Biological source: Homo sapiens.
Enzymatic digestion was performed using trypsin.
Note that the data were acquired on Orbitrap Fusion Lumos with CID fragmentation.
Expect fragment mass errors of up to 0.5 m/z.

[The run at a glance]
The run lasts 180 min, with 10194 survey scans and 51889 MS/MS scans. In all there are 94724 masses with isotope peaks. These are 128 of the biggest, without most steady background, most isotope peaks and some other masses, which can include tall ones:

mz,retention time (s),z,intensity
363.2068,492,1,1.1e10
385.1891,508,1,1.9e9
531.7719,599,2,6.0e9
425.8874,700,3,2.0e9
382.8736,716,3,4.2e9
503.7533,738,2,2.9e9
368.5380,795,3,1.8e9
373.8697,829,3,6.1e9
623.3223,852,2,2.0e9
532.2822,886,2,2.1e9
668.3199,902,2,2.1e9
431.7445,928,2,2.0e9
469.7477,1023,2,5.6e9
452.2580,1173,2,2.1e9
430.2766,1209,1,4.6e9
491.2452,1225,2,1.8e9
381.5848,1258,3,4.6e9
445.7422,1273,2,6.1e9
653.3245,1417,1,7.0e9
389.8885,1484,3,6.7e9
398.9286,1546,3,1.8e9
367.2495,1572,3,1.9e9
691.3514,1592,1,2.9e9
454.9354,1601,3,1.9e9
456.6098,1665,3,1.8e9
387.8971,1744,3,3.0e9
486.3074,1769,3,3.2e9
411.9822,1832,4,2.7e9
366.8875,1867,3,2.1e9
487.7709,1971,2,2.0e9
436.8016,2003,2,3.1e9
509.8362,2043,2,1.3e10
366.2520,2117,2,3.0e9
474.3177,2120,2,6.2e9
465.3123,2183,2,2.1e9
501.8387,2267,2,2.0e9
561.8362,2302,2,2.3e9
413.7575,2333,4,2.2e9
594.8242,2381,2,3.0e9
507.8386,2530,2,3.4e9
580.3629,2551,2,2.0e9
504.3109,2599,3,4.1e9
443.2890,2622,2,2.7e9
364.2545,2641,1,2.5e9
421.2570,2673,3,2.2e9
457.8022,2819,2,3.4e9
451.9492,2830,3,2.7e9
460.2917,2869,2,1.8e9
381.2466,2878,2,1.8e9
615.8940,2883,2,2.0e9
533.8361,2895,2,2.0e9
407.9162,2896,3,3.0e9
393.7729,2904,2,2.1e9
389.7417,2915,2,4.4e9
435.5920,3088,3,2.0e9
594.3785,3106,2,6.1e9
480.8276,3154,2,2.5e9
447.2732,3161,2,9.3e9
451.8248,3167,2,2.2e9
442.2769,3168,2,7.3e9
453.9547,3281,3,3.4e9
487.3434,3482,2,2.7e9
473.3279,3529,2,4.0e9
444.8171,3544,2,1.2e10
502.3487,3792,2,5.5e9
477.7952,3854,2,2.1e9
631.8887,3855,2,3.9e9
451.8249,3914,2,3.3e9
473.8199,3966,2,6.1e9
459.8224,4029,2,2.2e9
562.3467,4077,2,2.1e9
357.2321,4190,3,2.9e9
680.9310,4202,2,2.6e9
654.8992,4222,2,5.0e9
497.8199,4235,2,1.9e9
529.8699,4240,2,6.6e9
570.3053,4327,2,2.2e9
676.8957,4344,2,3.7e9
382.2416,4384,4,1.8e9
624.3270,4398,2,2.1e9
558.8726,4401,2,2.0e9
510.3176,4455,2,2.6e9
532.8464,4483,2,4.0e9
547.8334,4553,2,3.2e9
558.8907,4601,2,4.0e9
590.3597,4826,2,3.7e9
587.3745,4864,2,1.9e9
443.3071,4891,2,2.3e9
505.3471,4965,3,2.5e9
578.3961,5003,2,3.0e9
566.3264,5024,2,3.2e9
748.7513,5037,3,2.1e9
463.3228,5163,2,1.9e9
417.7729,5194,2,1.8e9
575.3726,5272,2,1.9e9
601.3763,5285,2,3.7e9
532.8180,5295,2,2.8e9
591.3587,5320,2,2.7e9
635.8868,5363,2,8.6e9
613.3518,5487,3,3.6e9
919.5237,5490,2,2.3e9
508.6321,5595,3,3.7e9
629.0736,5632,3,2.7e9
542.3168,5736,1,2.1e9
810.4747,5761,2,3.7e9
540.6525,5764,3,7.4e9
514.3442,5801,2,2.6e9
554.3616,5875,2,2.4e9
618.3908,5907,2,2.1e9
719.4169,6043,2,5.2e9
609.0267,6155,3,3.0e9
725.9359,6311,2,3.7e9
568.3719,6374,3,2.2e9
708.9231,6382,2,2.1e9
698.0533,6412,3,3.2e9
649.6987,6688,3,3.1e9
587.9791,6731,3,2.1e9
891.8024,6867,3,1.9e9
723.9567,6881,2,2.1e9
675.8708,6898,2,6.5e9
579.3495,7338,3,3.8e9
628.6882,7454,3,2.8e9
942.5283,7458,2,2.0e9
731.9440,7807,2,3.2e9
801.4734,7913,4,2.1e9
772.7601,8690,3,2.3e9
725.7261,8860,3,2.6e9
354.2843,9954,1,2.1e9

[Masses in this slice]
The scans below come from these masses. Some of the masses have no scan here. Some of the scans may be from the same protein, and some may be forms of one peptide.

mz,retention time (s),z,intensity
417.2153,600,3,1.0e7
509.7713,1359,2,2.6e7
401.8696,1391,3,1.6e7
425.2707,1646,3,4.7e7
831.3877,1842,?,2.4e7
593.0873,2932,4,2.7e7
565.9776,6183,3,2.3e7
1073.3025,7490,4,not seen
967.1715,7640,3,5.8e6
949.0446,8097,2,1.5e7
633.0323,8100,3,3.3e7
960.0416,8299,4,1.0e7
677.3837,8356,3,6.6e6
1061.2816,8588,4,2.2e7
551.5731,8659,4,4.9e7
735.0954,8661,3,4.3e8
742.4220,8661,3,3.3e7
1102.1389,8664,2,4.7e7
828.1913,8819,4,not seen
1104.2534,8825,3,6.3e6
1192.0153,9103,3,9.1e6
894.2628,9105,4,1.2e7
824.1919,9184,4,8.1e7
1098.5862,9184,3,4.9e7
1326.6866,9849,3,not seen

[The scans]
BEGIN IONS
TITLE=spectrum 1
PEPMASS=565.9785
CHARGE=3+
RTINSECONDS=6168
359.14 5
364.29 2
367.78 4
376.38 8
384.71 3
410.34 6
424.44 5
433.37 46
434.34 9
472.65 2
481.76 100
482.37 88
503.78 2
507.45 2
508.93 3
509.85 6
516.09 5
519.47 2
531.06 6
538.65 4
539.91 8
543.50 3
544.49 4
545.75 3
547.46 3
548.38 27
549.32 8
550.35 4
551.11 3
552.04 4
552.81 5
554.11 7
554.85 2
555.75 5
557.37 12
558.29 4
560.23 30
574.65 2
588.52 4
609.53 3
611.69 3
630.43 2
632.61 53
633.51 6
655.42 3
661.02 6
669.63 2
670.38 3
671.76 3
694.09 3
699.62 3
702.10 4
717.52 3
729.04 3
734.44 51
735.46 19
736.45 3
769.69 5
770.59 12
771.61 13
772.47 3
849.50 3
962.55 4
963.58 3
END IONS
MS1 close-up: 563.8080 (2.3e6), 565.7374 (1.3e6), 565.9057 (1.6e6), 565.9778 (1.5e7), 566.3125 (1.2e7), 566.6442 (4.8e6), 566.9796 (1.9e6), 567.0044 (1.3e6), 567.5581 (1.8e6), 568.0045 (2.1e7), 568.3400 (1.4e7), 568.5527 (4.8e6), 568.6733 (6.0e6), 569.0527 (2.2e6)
Candidate: [+229.1629]-RGGFSLDWDGK[+229.1629]
Conf.: high, 99%
Other contenders: n/a
Identified fragments:
y1 +K[+229.1629] 376.38
y2 +G 433.37
y3 +D 548.38
y5 +DW 849.50
b9++ 632.61
b4-NH3 630.43
y6++ or b7++ 481.76
y4 or b5 734.44
p-H2O+++ 560.23
y2 isotope 434.34
y3 isotope 549.32

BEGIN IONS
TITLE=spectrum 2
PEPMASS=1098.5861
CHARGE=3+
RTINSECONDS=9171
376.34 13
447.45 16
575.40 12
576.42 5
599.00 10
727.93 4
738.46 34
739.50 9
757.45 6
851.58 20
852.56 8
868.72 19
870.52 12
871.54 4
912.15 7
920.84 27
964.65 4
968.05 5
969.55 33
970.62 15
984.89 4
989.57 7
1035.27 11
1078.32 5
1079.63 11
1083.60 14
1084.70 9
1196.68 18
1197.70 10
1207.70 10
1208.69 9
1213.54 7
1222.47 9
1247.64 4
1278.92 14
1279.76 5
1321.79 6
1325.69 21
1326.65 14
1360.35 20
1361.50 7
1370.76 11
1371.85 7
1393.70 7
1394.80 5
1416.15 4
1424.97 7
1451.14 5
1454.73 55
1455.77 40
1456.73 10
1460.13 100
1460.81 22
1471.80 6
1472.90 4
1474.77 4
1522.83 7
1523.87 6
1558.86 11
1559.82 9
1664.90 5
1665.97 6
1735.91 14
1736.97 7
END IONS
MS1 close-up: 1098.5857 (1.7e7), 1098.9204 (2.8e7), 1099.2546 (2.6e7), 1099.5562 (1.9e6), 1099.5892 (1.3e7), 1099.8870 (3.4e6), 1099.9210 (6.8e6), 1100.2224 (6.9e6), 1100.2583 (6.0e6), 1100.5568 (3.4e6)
Candidate: [+229.1629]-NPNAMLVNLEEPLASTYQDILYQAK[+229.1629]
Conf.: high, 99%
Other contenders: n/a
Identified fragments:
y1 +K[+229.1629] 376.34
y2 +A 447.45
y3 +Q 575.40
y4 +Y 738.46
y5 +L 851.58
y6 +I 964.65
y7 +D 1079.63
y8 +Q 1207.70
y9 +Y 1370.76
y10 +T 1471.80
y11 +S 1558.86
y14++ +PLA 920.84
b5 757.45
b6 +L 870.52
b7 +V 969.55
b8 +N 1083.60
b9 +L 1196.68
b9++ 599.00
b10 +E 1325.69
b11 +E 1454.73
b13 +PL 1664.90
b14 +A 1735.91
b14++ 868.72
b20++ 1222.47
b21++ +L 1278.92
b22++ +Y 1360.35
b24++ +QA 1460.13
b17-H2O++ 1035.27
y3 isotope 576.42
y4 isotope 739.50
y5 isotope 852.56
b6 isotope 871.54
b7 isotope 970.62
b8 isotope 1084.70
b9 isotope 1197.70
b10 isotope 1326.65
y9 isotope 1371.85
b11 isotope 1455.77
y10 isotope 1472.90
y11 isotope 1559.82
b13 isotope 1665.97
b14 isotope 1736.97

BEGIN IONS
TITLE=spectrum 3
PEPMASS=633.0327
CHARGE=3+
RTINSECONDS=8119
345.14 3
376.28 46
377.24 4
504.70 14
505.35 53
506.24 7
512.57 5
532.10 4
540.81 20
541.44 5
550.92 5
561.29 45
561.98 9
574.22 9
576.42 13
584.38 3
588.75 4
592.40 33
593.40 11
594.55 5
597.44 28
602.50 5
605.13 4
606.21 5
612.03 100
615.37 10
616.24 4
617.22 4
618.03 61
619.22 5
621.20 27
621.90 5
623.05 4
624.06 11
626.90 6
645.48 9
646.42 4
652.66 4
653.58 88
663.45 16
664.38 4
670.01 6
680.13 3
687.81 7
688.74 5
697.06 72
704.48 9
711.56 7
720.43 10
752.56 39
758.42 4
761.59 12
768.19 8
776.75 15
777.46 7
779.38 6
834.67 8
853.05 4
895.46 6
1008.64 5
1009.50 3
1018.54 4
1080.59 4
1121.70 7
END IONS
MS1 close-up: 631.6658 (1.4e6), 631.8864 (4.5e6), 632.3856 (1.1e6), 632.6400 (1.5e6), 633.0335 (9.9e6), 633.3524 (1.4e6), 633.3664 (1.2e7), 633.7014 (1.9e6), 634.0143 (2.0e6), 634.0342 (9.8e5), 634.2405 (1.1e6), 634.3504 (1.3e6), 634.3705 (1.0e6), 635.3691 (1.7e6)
Candidate: [+229.1629]-FNPSGYLLLASEK[+229.1629]
Conf.: high, 99%
Other contenders: n/a
Identified fragments:
y1 +K[+229.1629] 376.28
y2 +E 505.35
y3 +S 592.40
y4 +A 663.45
y9++ 612.03
b6 895.46
b7 +L 1008.64
b7++ 504.70
b8 +L 1121.70
b8++ 561.29
b9++ +L 618.03
b10++ +A 653.58
b11++ +S 697.06
b12++ +E 761.59
y4-H2O 645.48
b12-H2O++ 752.56
y2 isotope 506.24
y3 isotope 593.40
y4 isotope 664.38
b7 isotope 1009.50

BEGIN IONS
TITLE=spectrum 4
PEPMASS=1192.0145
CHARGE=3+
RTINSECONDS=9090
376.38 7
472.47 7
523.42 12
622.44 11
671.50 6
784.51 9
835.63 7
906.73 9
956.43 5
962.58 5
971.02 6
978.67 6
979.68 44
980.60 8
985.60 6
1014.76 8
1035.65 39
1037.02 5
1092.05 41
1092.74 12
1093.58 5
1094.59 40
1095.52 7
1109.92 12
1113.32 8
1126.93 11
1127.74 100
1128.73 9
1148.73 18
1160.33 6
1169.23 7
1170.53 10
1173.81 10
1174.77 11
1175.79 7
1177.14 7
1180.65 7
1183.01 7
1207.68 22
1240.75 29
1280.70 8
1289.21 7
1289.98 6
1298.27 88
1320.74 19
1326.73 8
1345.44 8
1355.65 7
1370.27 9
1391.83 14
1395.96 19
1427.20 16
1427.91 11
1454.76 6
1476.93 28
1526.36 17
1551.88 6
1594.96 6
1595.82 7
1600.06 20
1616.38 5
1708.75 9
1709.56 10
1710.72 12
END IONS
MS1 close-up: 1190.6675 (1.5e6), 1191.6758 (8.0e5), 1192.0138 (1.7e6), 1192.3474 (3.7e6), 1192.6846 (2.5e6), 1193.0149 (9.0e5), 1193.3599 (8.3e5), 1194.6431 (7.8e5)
Candidate: [+229.1629]-LEAQLTENNIVK[+229.1629]EELALLDGSNVVFK[+229.1629]
Conf.: high, 99%
Other contenders: n/a
Identified fragments:
y1 +K[+229.1629] 376.38
y2 +F 523.42
y3 +V 622.44
y5 +NV 835.63
y7 +GS 979.68
y8 +D 1094.59
y9 +L 1207.68
y10 +L 1320.74
y11 +A 1391.83
y19++ 1280.70
y20++ +E 1345.44
y21++ +T 1395.96
y24++ +AQL 1551.88
y25++ +E 1616.38
b2 +[+229.1629]-LE 472.47
b4 +AQ 671.50
b5 +L 784.51
b10 1355.65
b11 +V 1454.76
b12++ +K[+229.1629] 906.73
b13++ +E 971.02
b14++ +E 1035.65
b15++ +L 1092.05
b16++ +A 1127.74
b18++ +LL 1240.75
b19++ +D 1298.27
b20++ +G 1326.73
b21++ +S 1370.27
b22++ +N 1427.20
b23++ +V 1476.93
b24++ +V 1526.36
b25++ +F 1600.06
b19-H2O++ 1289.21
y7 isotope 980.60
y8 isotope 1095.52

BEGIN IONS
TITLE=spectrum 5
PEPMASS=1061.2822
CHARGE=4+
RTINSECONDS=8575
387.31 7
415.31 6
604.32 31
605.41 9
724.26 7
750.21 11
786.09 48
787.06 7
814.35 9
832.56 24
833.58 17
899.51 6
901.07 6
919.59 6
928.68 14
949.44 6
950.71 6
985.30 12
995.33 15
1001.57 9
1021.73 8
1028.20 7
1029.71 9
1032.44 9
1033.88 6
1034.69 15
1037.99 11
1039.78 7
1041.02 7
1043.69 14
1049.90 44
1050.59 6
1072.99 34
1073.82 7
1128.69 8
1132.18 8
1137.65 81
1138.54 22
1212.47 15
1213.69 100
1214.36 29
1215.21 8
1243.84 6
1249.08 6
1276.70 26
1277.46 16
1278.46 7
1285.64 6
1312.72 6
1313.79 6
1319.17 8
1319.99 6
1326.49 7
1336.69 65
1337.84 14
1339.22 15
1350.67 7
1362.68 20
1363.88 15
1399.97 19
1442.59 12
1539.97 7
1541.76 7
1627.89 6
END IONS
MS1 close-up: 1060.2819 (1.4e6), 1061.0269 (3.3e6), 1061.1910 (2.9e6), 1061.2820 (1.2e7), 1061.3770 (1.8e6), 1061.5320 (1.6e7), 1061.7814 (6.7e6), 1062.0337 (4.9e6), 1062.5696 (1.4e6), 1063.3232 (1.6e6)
Candidate: [+229.1629]-GQPC[+57.0215]SC[+57.0215]WPRPDSVVLEWRPGSTAQILSDLDLTSQR isolated at M+1
Conf.: medium, 80%
Other contenders: [+229.1629]-GQPC[+57.0215]SC[+57.0215]WPRPDSVVLEWRPGSTAQ[+0.9840]ILSDLDLTSQR, very low, 10%
Identified fragments, assuming the first:
y5 604.32
y7 +LD 832.56
y9 +SD 1034.69
y19++ 1072.99
y24++ 1336.69
y26++ +PD 1442.59
y33+++ 1276.70
y34+++ +Q 1319.17
b2 +[+229.1629]-GQ 415.31
b6 919.59
b11++ 786.09
b14++ +SVV 928.68
b15++ +L 985.30
b16++ +E 1049.90
b25+++ 1032.44
b30+++ 1213.69
a2 387.31
b18+++ or y7-H2O 814.35
y5 isotope 605.41

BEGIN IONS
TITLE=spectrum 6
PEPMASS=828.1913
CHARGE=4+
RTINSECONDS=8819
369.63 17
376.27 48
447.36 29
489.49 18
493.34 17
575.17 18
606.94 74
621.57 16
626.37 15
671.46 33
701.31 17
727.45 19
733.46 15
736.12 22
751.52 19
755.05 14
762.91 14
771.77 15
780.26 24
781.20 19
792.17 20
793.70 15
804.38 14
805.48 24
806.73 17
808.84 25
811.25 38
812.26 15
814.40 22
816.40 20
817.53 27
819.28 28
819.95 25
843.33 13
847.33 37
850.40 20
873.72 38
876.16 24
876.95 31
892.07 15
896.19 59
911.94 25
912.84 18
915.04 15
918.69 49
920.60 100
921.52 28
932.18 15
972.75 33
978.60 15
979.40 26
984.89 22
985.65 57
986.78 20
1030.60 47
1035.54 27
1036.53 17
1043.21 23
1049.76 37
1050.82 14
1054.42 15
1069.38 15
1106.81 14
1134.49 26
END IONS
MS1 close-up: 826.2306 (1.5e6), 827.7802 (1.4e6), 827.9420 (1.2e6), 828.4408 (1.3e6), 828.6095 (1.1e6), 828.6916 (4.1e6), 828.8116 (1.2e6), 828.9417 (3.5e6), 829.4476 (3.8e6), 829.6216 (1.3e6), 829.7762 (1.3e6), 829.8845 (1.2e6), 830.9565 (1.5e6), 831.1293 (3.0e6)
Relative to scan 2, the neutral mass is about 16.00 Da heavier. Recurring here: scan 2's y1 and y2. Moved by the same mass, divided by the ion's charge: scan 2's b14++ to 876.95.
Candidate: [+229.1629]-NPNAM[+15.9949]LVNLEEPLASTYQDILYQAK[+229.1629]
Conf.: fairly high, 90%
Other contenders: n/a
Identified fragments:
y1 +K[+229.1629] 376.27
y2 +A 447.36
y16++ 1049.76
b4 626.37
b14++ 876.95

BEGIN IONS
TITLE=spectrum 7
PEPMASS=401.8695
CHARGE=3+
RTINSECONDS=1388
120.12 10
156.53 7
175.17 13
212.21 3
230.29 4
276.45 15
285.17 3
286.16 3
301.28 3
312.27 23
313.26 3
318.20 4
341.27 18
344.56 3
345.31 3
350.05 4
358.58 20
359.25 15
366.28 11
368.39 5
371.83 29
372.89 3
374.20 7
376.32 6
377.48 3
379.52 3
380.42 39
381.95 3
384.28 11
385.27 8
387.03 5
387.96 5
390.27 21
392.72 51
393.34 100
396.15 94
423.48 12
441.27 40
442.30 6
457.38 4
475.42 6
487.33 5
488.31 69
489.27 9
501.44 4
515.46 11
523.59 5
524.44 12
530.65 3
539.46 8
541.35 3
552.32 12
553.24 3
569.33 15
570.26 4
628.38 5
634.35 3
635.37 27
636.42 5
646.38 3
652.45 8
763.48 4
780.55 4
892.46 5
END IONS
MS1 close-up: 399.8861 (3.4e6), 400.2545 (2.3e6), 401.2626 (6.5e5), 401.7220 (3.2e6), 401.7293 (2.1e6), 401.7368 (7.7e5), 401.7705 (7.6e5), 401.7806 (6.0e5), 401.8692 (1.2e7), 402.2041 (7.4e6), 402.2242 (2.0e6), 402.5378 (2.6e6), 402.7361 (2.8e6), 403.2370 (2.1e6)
Candidate: [+229.1629]-EEFQEHR
Conf.: high, 99%
Other contenders: n/a
Identified fragments:
y1 +R 175.17
y2 +H 312.27
y3 +E 441.27
y4 +Q 569.33
y4++ 285.17
y5++ +F 358.58
y6++ +E 423.48
b1 +[+229.1629]-E 359.25
b2 +E 488.31
b3 +F 635.37
b4 +Q 763.48
b5 +E 892.46
b6++ +H 515.46
y4-NH3 552.32
p-H2O+++ 396.15
immonium F 120.12
y3 isotope 442.30
b2 isotope 489.27
y4-NH3 isotope 553.24
y4 isotope 570.26
b3 isotope 636.42

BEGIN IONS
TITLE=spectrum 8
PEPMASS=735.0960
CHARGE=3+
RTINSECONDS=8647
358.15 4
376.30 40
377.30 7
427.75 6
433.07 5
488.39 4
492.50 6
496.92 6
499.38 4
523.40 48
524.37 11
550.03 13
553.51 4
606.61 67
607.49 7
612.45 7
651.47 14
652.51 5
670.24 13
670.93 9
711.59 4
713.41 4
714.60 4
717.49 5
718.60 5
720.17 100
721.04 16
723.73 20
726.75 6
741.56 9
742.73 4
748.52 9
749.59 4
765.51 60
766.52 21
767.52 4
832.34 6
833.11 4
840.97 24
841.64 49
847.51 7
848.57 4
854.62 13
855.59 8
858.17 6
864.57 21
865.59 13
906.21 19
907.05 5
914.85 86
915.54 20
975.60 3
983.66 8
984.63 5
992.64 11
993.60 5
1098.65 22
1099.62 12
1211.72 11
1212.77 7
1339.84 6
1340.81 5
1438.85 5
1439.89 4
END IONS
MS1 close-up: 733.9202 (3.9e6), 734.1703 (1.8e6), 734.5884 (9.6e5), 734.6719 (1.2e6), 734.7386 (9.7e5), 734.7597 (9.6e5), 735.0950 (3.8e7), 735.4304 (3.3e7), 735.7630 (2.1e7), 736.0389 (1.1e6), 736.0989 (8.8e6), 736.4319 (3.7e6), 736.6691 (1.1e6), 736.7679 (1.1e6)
Candidate: [+229.1629]-GVLLEIEDLQVNQFK[+229.1629]
Conf.: high, 99%
Other contenders: n/a
Identified fragments:
y1 +K[+229.1629] 376.30
y2 +F 523.40
y3 +Q 651.47
y4 +N 765.51
y5 +V 864.57
y6 +Q 992.64
y6++ 496.92
y7++ +L 553.51
b3 +[+229.1629]-GVL 499.38
b4 +L 612.45
b5 +E 741.56
b6 +I 854.62
b7 +E 983.66
b7++ 492.50
b8 +D 1098.65
b8++ 550.03
b9 +L 1211.72
b9++ 606.61
b10 +Q 1339.84
b10++ 670.24
b11 +V 1438.85
b11++ 720.17
b13++ +NQ 840.97
b14++ +F 914.85
y4-NH3 748.52
y5-NH3 847.51
y6-NH3 975.60
y1 isotope 377.30
y2 isotope 524.37
y3 isotope 652.51
b5 isotope 742.73
y4-NH3 isotope 749.59
y4 isotope 766.52
y5-NH3 isotope 848.57
b6 isotope 855.59
y5 isotope 865.59
b7 isotope 984.63
y6 isotope 993.60
b8 isotope 1099.62
b9 isotope 1212.77
b10 isotope 1340.81
b11 isotope 1439.89

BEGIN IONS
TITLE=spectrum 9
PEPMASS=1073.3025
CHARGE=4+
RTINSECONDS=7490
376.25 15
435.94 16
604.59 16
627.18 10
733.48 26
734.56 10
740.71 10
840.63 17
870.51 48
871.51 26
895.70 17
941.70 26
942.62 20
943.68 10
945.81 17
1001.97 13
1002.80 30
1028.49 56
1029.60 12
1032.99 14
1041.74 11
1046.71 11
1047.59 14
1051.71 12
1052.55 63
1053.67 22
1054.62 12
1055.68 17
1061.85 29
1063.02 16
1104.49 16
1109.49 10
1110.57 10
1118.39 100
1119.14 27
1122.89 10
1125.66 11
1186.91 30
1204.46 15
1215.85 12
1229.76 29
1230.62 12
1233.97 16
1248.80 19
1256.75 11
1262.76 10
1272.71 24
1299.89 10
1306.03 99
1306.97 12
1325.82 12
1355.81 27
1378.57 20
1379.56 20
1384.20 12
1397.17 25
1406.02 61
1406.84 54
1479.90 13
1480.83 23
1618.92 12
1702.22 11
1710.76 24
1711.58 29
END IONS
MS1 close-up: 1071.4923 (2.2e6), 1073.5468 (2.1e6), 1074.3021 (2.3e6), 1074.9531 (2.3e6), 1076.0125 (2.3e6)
Candidate: [+229.1629]-SWVNQMESQ[+0.9840]TGEASK[+229.1629]LPYDVTPEQALAHEEVK[+229.1629]
Conf.: low, 50%
Other contenders: [+229.1629]-SWVN[+0.9840]QMESQTGEASK[+229.1629]LPYDVTPEQALAHEEVK[+229.1629], very low, 20%; [+229.1629]-SWVNQ[+0.9840]MESQTGEASK[+229.1629]LPYDVTPEQALAHEEVK[+229.1629], very low, 10%
Identified fragments, assuming the first:
y1 +K[+229.1629] 376.25
y3 +EV 604.59
y4 +E 733.48
y5 +H 870.51
y5++ 435.94
y6 +A 941.70
y8 +AL 1125.66
y11 +PEQ 1479.90
y11++ 740.71
y13++ +VT 840.63
y16++ +PYD 1028.49
b7 1104.49
b16++ 1118.39
b18++ +PY 1248.80
b20++ +DV 1355.81
b21++ +T 1406.02
b25++ 1618.92
b27++ +LA 1710.76
b29+++ +HE 1229.76
b31+++ or b19++ 1306.03
y4 isotope 734.56
y5 isotope 871.51
y6 isotope 942.62

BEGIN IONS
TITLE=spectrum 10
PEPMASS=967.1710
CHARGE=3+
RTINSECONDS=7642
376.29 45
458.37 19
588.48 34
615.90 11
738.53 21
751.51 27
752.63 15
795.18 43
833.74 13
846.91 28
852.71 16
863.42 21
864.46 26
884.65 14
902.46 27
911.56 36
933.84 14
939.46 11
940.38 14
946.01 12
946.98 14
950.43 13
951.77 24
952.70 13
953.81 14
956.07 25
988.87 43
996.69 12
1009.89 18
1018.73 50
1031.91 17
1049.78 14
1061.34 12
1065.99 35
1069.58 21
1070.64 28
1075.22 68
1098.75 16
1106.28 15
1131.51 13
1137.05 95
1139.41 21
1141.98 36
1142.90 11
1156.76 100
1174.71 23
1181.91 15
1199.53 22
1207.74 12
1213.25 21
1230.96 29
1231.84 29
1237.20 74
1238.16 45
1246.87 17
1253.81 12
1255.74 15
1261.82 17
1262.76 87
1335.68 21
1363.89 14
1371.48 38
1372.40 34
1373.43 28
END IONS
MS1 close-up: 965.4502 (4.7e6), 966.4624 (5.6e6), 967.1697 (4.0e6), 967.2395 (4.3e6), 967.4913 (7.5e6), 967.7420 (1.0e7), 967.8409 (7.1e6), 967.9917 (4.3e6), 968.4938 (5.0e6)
Candidate: [+229.1629]-C[+57.0215]IWLNSQFREEEITLYPDK[+229.1629]
Conf.: high, 99%
Other contenders: n/a
Identified fragments:
y1 +K[+229.1629] 376.29
y3 +PD 588.48
y4 +Y 751.51
y5 +L 864.46
y8 +EIT 1207.74
y15++ 1049.78
y16++ +L 1106.28
y17++ +W 1199.53
y18++ +I 1255.74
b7 1131.51
b11++ 846.91
b12++ +E 911.56
b14++ +IT 1018.73
b15++ +L 1075.22
b16++ +Y 1156.76
b18++ +PD 1262.76
b12-H2O++ 902.46
b18-H2O++ 1253.81
y4 isotope 752.63

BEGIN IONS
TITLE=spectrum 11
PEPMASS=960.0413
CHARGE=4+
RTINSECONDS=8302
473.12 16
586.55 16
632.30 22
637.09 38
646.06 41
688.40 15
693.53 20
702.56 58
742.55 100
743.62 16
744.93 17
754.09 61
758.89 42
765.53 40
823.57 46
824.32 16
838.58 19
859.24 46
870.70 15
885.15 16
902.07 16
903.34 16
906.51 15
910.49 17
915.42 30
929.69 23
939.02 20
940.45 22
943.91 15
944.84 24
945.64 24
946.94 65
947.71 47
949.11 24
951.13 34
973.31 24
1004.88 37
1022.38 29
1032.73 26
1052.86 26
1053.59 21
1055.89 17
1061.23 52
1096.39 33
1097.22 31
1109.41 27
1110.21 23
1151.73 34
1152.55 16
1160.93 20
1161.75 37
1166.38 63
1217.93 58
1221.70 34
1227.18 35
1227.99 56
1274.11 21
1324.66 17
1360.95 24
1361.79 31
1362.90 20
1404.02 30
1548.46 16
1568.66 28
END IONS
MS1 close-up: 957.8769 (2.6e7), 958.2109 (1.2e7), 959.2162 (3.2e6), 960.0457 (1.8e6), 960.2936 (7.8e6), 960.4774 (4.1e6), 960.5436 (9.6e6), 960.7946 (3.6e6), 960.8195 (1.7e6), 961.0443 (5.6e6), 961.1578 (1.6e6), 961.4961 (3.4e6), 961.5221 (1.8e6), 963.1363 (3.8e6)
Candidate: [+229.1629]-K[+229.1629]DGNASGTTLLEALDC[+57.0215]ILPPTRPTDK[+229.1629]PLR
Conf.: high, 99%
Other contenders: n/a
Identified fragments:
y4 742.55
y7 +PTD 1055.89
y11++ 754.09
y14++ +C[+57.0215]IL 946.94
y15++ +D 1004.88
y16++ +L 1061.23
y17++ +A 1096.39
y19++ +LE 1217.93
y20++ +L 1274.11
y21++ +T 1324.66
y23++ +GT 1404.02
y27++ 1568.66
b5++ 473.12
b9++ 646.06
b11++ +LL 758.89
b12++ +E 823.57
b13++ +A 859.24
b14++ +L 915.42
b15++ +D 973.31
b17++ +C[+57.0215]I 1109.41
b18++ +L 1166.38
b25++ 1548.46
b25+++ 1032.73
b26+++ +K[+229.1629] 1151.73
b28+++ +PL 1221.70
b14-H2O++ 906.51
b2 or b10++ 702.56
y4 isotope 743.62

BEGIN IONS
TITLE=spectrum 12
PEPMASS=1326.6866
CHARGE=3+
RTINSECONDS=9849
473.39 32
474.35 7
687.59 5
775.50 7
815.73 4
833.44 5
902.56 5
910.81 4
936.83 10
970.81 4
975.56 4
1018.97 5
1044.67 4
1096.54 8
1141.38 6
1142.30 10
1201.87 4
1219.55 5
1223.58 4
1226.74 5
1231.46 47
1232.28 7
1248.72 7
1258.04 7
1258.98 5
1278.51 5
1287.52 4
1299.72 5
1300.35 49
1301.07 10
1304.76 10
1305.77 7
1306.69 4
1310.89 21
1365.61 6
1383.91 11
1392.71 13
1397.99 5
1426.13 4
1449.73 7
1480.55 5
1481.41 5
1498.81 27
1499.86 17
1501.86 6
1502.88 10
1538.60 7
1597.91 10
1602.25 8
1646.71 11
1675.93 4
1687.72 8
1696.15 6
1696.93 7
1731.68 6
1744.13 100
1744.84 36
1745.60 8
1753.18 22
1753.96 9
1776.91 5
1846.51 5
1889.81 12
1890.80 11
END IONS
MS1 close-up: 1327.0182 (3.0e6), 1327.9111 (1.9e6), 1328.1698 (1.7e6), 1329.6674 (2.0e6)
Candidate: [+229.1629]-TM[+15.9949]IELSDNENPWTIFLETVDPELAASGATLPK[+229.1629] isolated at M+1
Conf.: fairly high, 90%
Other contenders: n/a
Identified fragments:
y2 +PK[+229.1629] 473.39
y4 +TL 687.59
y12 1383.91
y13 +D 1498.81
y14 +V 1597.91
b5 833.44
b9 1278.51
b10 +N 1392.71
b12 +PW 1675.93
b13 +T 1776.91
b14 +I 1889.81
b24++ 1502.88
b30++ 1753.18
b19-H2O++ 1231.46
b30-H2O++ 1744.13
b29-H2O++ or b29-NH3++ 1687.72
y2 isotope 474.35
y13 isotope 1499.86
b14 isotope 1890.80

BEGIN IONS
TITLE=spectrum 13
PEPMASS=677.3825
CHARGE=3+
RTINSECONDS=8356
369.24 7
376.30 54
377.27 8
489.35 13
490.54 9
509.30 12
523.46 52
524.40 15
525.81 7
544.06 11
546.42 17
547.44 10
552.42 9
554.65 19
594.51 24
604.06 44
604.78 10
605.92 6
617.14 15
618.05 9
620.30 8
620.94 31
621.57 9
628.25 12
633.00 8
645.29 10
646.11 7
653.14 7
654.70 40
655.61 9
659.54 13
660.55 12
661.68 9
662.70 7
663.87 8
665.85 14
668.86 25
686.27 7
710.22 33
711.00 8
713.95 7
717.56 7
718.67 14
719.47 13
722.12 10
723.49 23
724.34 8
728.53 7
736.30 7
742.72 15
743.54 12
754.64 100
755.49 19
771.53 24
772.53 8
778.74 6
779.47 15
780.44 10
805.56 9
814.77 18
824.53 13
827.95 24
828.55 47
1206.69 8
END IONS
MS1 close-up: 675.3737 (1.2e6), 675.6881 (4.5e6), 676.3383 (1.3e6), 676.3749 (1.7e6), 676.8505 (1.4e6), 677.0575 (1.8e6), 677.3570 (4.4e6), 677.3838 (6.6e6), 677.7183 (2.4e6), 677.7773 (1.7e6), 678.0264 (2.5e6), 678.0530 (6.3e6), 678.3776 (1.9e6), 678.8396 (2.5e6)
Candidate: [+229.1629]-MGPPDPILGVTEAFK[+229.1629]
Conf.: high, 99%
Other contenders: n/a
Identified fragments:
y1 +K[+229.1629] 376.30
y2 +F 523.46
y3 +A 594.51
y4 +E 723.49
y11++ 710.22
b8++ 525.81
b9++ +G 554.65
b11++ +VT 654.70
b13++ +EA 754.64
b14++ +F 827.95
y9++ or b10++ 604.06
y5 or b6 824.53
b10 or y9 1206.69
y1 isotope 377.27
y2 isotope 524.40
y4 isotope 724.34

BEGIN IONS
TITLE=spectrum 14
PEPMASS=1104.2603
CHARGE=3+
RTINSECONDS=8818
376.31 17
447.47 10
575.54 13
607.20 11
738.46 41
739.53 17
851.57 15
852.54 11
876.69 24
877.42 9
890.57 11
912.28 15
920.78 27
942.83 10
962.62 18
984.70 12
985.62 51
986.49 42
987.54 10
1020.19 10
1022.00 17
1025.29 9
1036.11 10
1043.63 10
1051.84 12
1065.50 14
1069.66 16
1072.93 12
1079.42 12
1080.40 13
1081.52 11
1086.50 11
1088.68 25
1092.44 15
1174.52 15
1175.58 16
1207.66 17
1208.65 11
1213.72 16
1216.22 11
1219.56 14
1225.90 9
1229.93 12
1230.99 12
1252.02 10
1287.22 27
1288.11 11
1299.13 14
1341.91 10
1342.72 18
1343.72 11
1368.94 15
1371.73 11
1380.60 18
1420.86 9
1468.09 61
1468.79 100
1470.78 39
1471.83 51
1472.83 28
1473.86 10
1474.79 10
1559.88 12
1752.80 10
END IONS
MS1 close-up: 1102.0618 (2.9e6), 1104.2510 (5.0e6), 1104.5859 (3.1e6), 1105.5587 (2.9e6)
Compared with scan 6, the neutral mass is about 1.02 Da heavier. Recurring here: scan 6's b14++, y1 and y2.
Candidate: [+229.1629]-NPNAM[+15.9949]LVNLEEPLASTYQ[+0.9840]DILYQAK[+229.1629]
Conf.: low, 60%
Other contenders: [+229.1629]-N[+0.9840]PNAM[+15.9949]LVNLEEPLASTYQDILYQAK[+229.1629], very low, 10%; [+229.1629]-NPN[+0.9840]AM[+15.9949]LVNLEEPLASTYQDILYQAK[+229.1629], very low, 5%; [+229.1629]-NPNAM[+15.9949]LVNLEEPLASTYQDILYQAK[+229.1629] isolated at M+1, very low, 5%
Identified fragments, assuming the first:
y1 +K[+229.1629] 376.31
y2 +A 447.47
y3 +Q 575.54
y4 +Y 738.46
y5 +L 851.57
y9 1371.73
y10 +T 1472.83
y11 +S 1559.88
b11 1470.78
b14++ +PLA 876.69
b21++ 1287.22
b22++ +Y 1368.94
b24++ +QA 1468.09
y15++ or b7 985.62
y4 isotope 739.53
y10 isotope 1473.86

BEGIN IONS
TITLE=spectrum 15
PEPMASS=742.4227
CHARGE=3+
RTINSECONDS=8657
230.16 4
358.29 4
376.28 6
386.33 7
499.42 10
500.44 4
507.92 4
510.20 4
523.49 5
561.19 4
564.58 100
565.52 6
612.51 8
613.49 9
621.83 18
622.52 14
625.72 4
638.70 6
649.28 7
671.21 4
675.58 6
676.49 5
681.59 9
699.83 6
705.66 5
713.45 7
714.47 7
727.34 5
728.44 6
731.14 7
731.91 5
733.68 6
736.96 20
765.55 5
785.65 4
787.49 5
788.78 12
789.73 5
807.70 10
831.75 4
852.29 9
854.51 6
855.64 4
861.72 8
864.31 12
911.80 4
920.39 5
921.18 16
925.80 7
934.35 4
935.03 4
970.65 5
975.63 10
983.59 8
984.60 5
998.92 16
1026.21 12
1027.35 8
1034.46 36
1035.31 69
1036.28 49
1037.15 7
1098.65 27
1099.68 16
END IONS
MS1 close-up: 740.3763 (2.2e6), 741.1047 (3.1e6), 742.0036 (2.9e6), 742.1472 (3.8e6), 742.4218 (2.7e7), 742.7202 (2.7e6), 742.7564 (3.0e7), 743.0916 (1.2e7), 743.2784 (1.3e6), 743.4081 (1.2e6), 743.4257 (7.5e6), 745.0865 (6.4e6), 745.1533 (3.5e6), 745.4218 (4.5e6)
Candidate: none found

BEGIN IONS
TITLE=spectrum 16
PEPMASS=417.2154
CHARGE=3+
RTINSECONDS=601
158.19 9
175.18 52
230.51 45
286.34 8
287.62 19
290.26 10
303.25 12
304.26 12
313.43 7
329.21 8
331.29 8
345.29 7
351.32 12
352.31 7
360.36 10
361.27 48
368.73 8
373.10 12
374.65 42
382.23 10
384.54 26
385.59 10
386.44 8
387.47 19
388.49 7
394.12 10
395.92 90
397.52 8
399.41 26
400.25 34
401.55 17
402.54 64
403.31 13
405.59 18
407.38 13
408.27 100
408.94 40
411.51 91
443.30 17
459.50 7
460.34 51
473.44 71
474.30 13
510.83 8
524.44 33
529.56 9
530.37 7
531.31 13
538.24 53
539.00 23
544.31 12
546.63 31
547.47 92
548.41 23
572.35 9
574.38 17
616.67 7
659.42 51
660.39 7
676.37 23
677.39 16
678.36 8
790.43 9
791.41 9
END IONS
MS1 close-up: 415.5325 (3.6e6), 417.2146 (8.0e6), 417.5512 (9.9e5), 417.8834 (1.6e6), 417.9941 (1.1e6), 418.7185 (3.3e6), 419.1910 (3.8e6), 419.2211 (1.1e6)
Candidate: [+229.1629]-TENSERER
Conf.: high, 99%
Other contenders: n/a
Identified fragments:
y1 +R 175.18
y5 676.37
b3 +[+229.1629]-TEN 574.38
b7++ 538.24
y1-NH3 158.19
b7-H2O++ 529.56
a1 303.25
y6++ or b5++ 395.92
y3-NH3 or b2-NH3 443.30
y3 or b2 460.34
y6 or b5 790.43
p-H2O+++ 411.51

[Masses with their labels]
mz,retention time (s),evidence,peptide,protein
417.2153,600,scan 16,[+229.1629]-TENSERER,IQGAP1
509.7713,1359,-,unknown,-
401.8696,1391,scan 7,[+229.1629]-EEFQEHR,TRMT61A
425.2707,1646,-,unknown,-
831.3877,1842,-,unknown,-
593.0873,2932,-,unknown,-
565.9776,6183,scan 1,[+229.1629]-RGGFSLDWDGK[+229.1629],FOXRED1
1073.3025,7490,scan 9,[+229.1629]-SWVNQMESQ[+0.9840]TGEASK[+229.1629]LPYDVTPEQALAHEEVK[+229.1629] (site uncertain),IQGAP1
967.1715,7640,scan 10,[+229.1629]-C[+57.0215]IWLNSQFREEEITLYPDK[+229.1629],USP7
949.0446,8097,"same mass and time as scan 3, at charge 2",[+229.1629]-FNPSGYLLLASEK[+229.1629],FOXRED1
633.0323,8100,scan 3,[+229.1629]-FNPSGYLLLASEK[+229.1629],FOXRED1
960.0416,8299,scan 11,[+229.1629]-K[+229.1629]DGNASGTTLLEALDC[+57.0215]ILPPTRPTDK[+229.1629]PLR,EEF1A1 (or a close relative)
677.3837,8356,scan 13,[+229.1629]-MGPPDPILGVTEAFK[+229.1629],GOT2
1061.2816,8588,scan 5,[+229.1629]-GQPC[+57.0215]SC[+57.0215]WPRPDSVVLEWRPGSTAQILSDLDLTSQR isolated at M+1 (uncertain),PLXNB2
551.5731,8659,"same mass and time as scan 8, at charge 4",[+229.1629]-GVLLEIEDLQVNQFK[+229.1629],IQGAP1
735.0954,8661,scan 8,[+229.1629]-GVLLEIEDLQVNQFK[+229.1629],IQGAP1
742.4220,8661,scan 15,unknown,-
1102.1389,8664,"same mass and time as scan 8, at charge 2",[+229.1629]-GVLLEIEDLQVNQFK[+229.1629],IQGAP1
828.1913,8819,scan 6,[+229.1629]-NPNAM[+15.9949]LVNLEEPLASTYQDILYQAK[+229.1629],IQGAP1
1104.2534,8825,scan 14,[+229.1629]-NPNAM[+15.9949]LVNLEEPLASTYQ[+0.9840]DILYQAK[+229.1629] (uncertain),IQGAP1
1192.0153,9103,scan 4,[+229.1629]-LEAQLTENNIVK[+229.1629]EELALLDGSNVVFK[+229.1629],PFDN6
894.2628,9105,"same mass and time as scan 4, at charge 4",[+229.1629]-LEAQLTENNIVK[+229.1629]EELALLDGSNVVFK[+229.1629],PFDN6
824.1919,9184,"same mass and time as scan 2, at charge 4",[+229.1629]-NPNAMLVNLEEPLASTYQDILYQAK[+229.1629],IQGAP1
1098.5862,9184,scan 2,[+229.1629]-NPNAMLVNLEEPLASTYQDILYQAK[+229.1629],IQGAP1
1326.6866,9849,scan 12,[+229.1629]-TM[+15.9949]IELSDNENPWTIFLETVDPELAASGATLPK[+229.1629] isolated at M+1,USP7

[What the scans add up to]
- Scans 1 and 3: 2 peptides of FAD-dependent oxidoreductase domain-containing protein 1 (FOXRED1, Q96CU9). These scans cover residues 23-33 and 154-166 of its 486 residues.
- Scans 2, 6, 8, 9, 14 and 16: 4 peptides of Ras GTPase-activating-like protein IQGAP1 (IQGAP1, P46940). These scans cover residues 242-266, 277-284, 1097-1128 and 1572-1586 of its 1657 residues.
- Scans 10 and 12: 2 peptides of Ubiquitin carboxyl-terminal hydrolase 7 (USP7, Q93009). These scans cover residues 647-678 and 896-914 of its 1102 residues.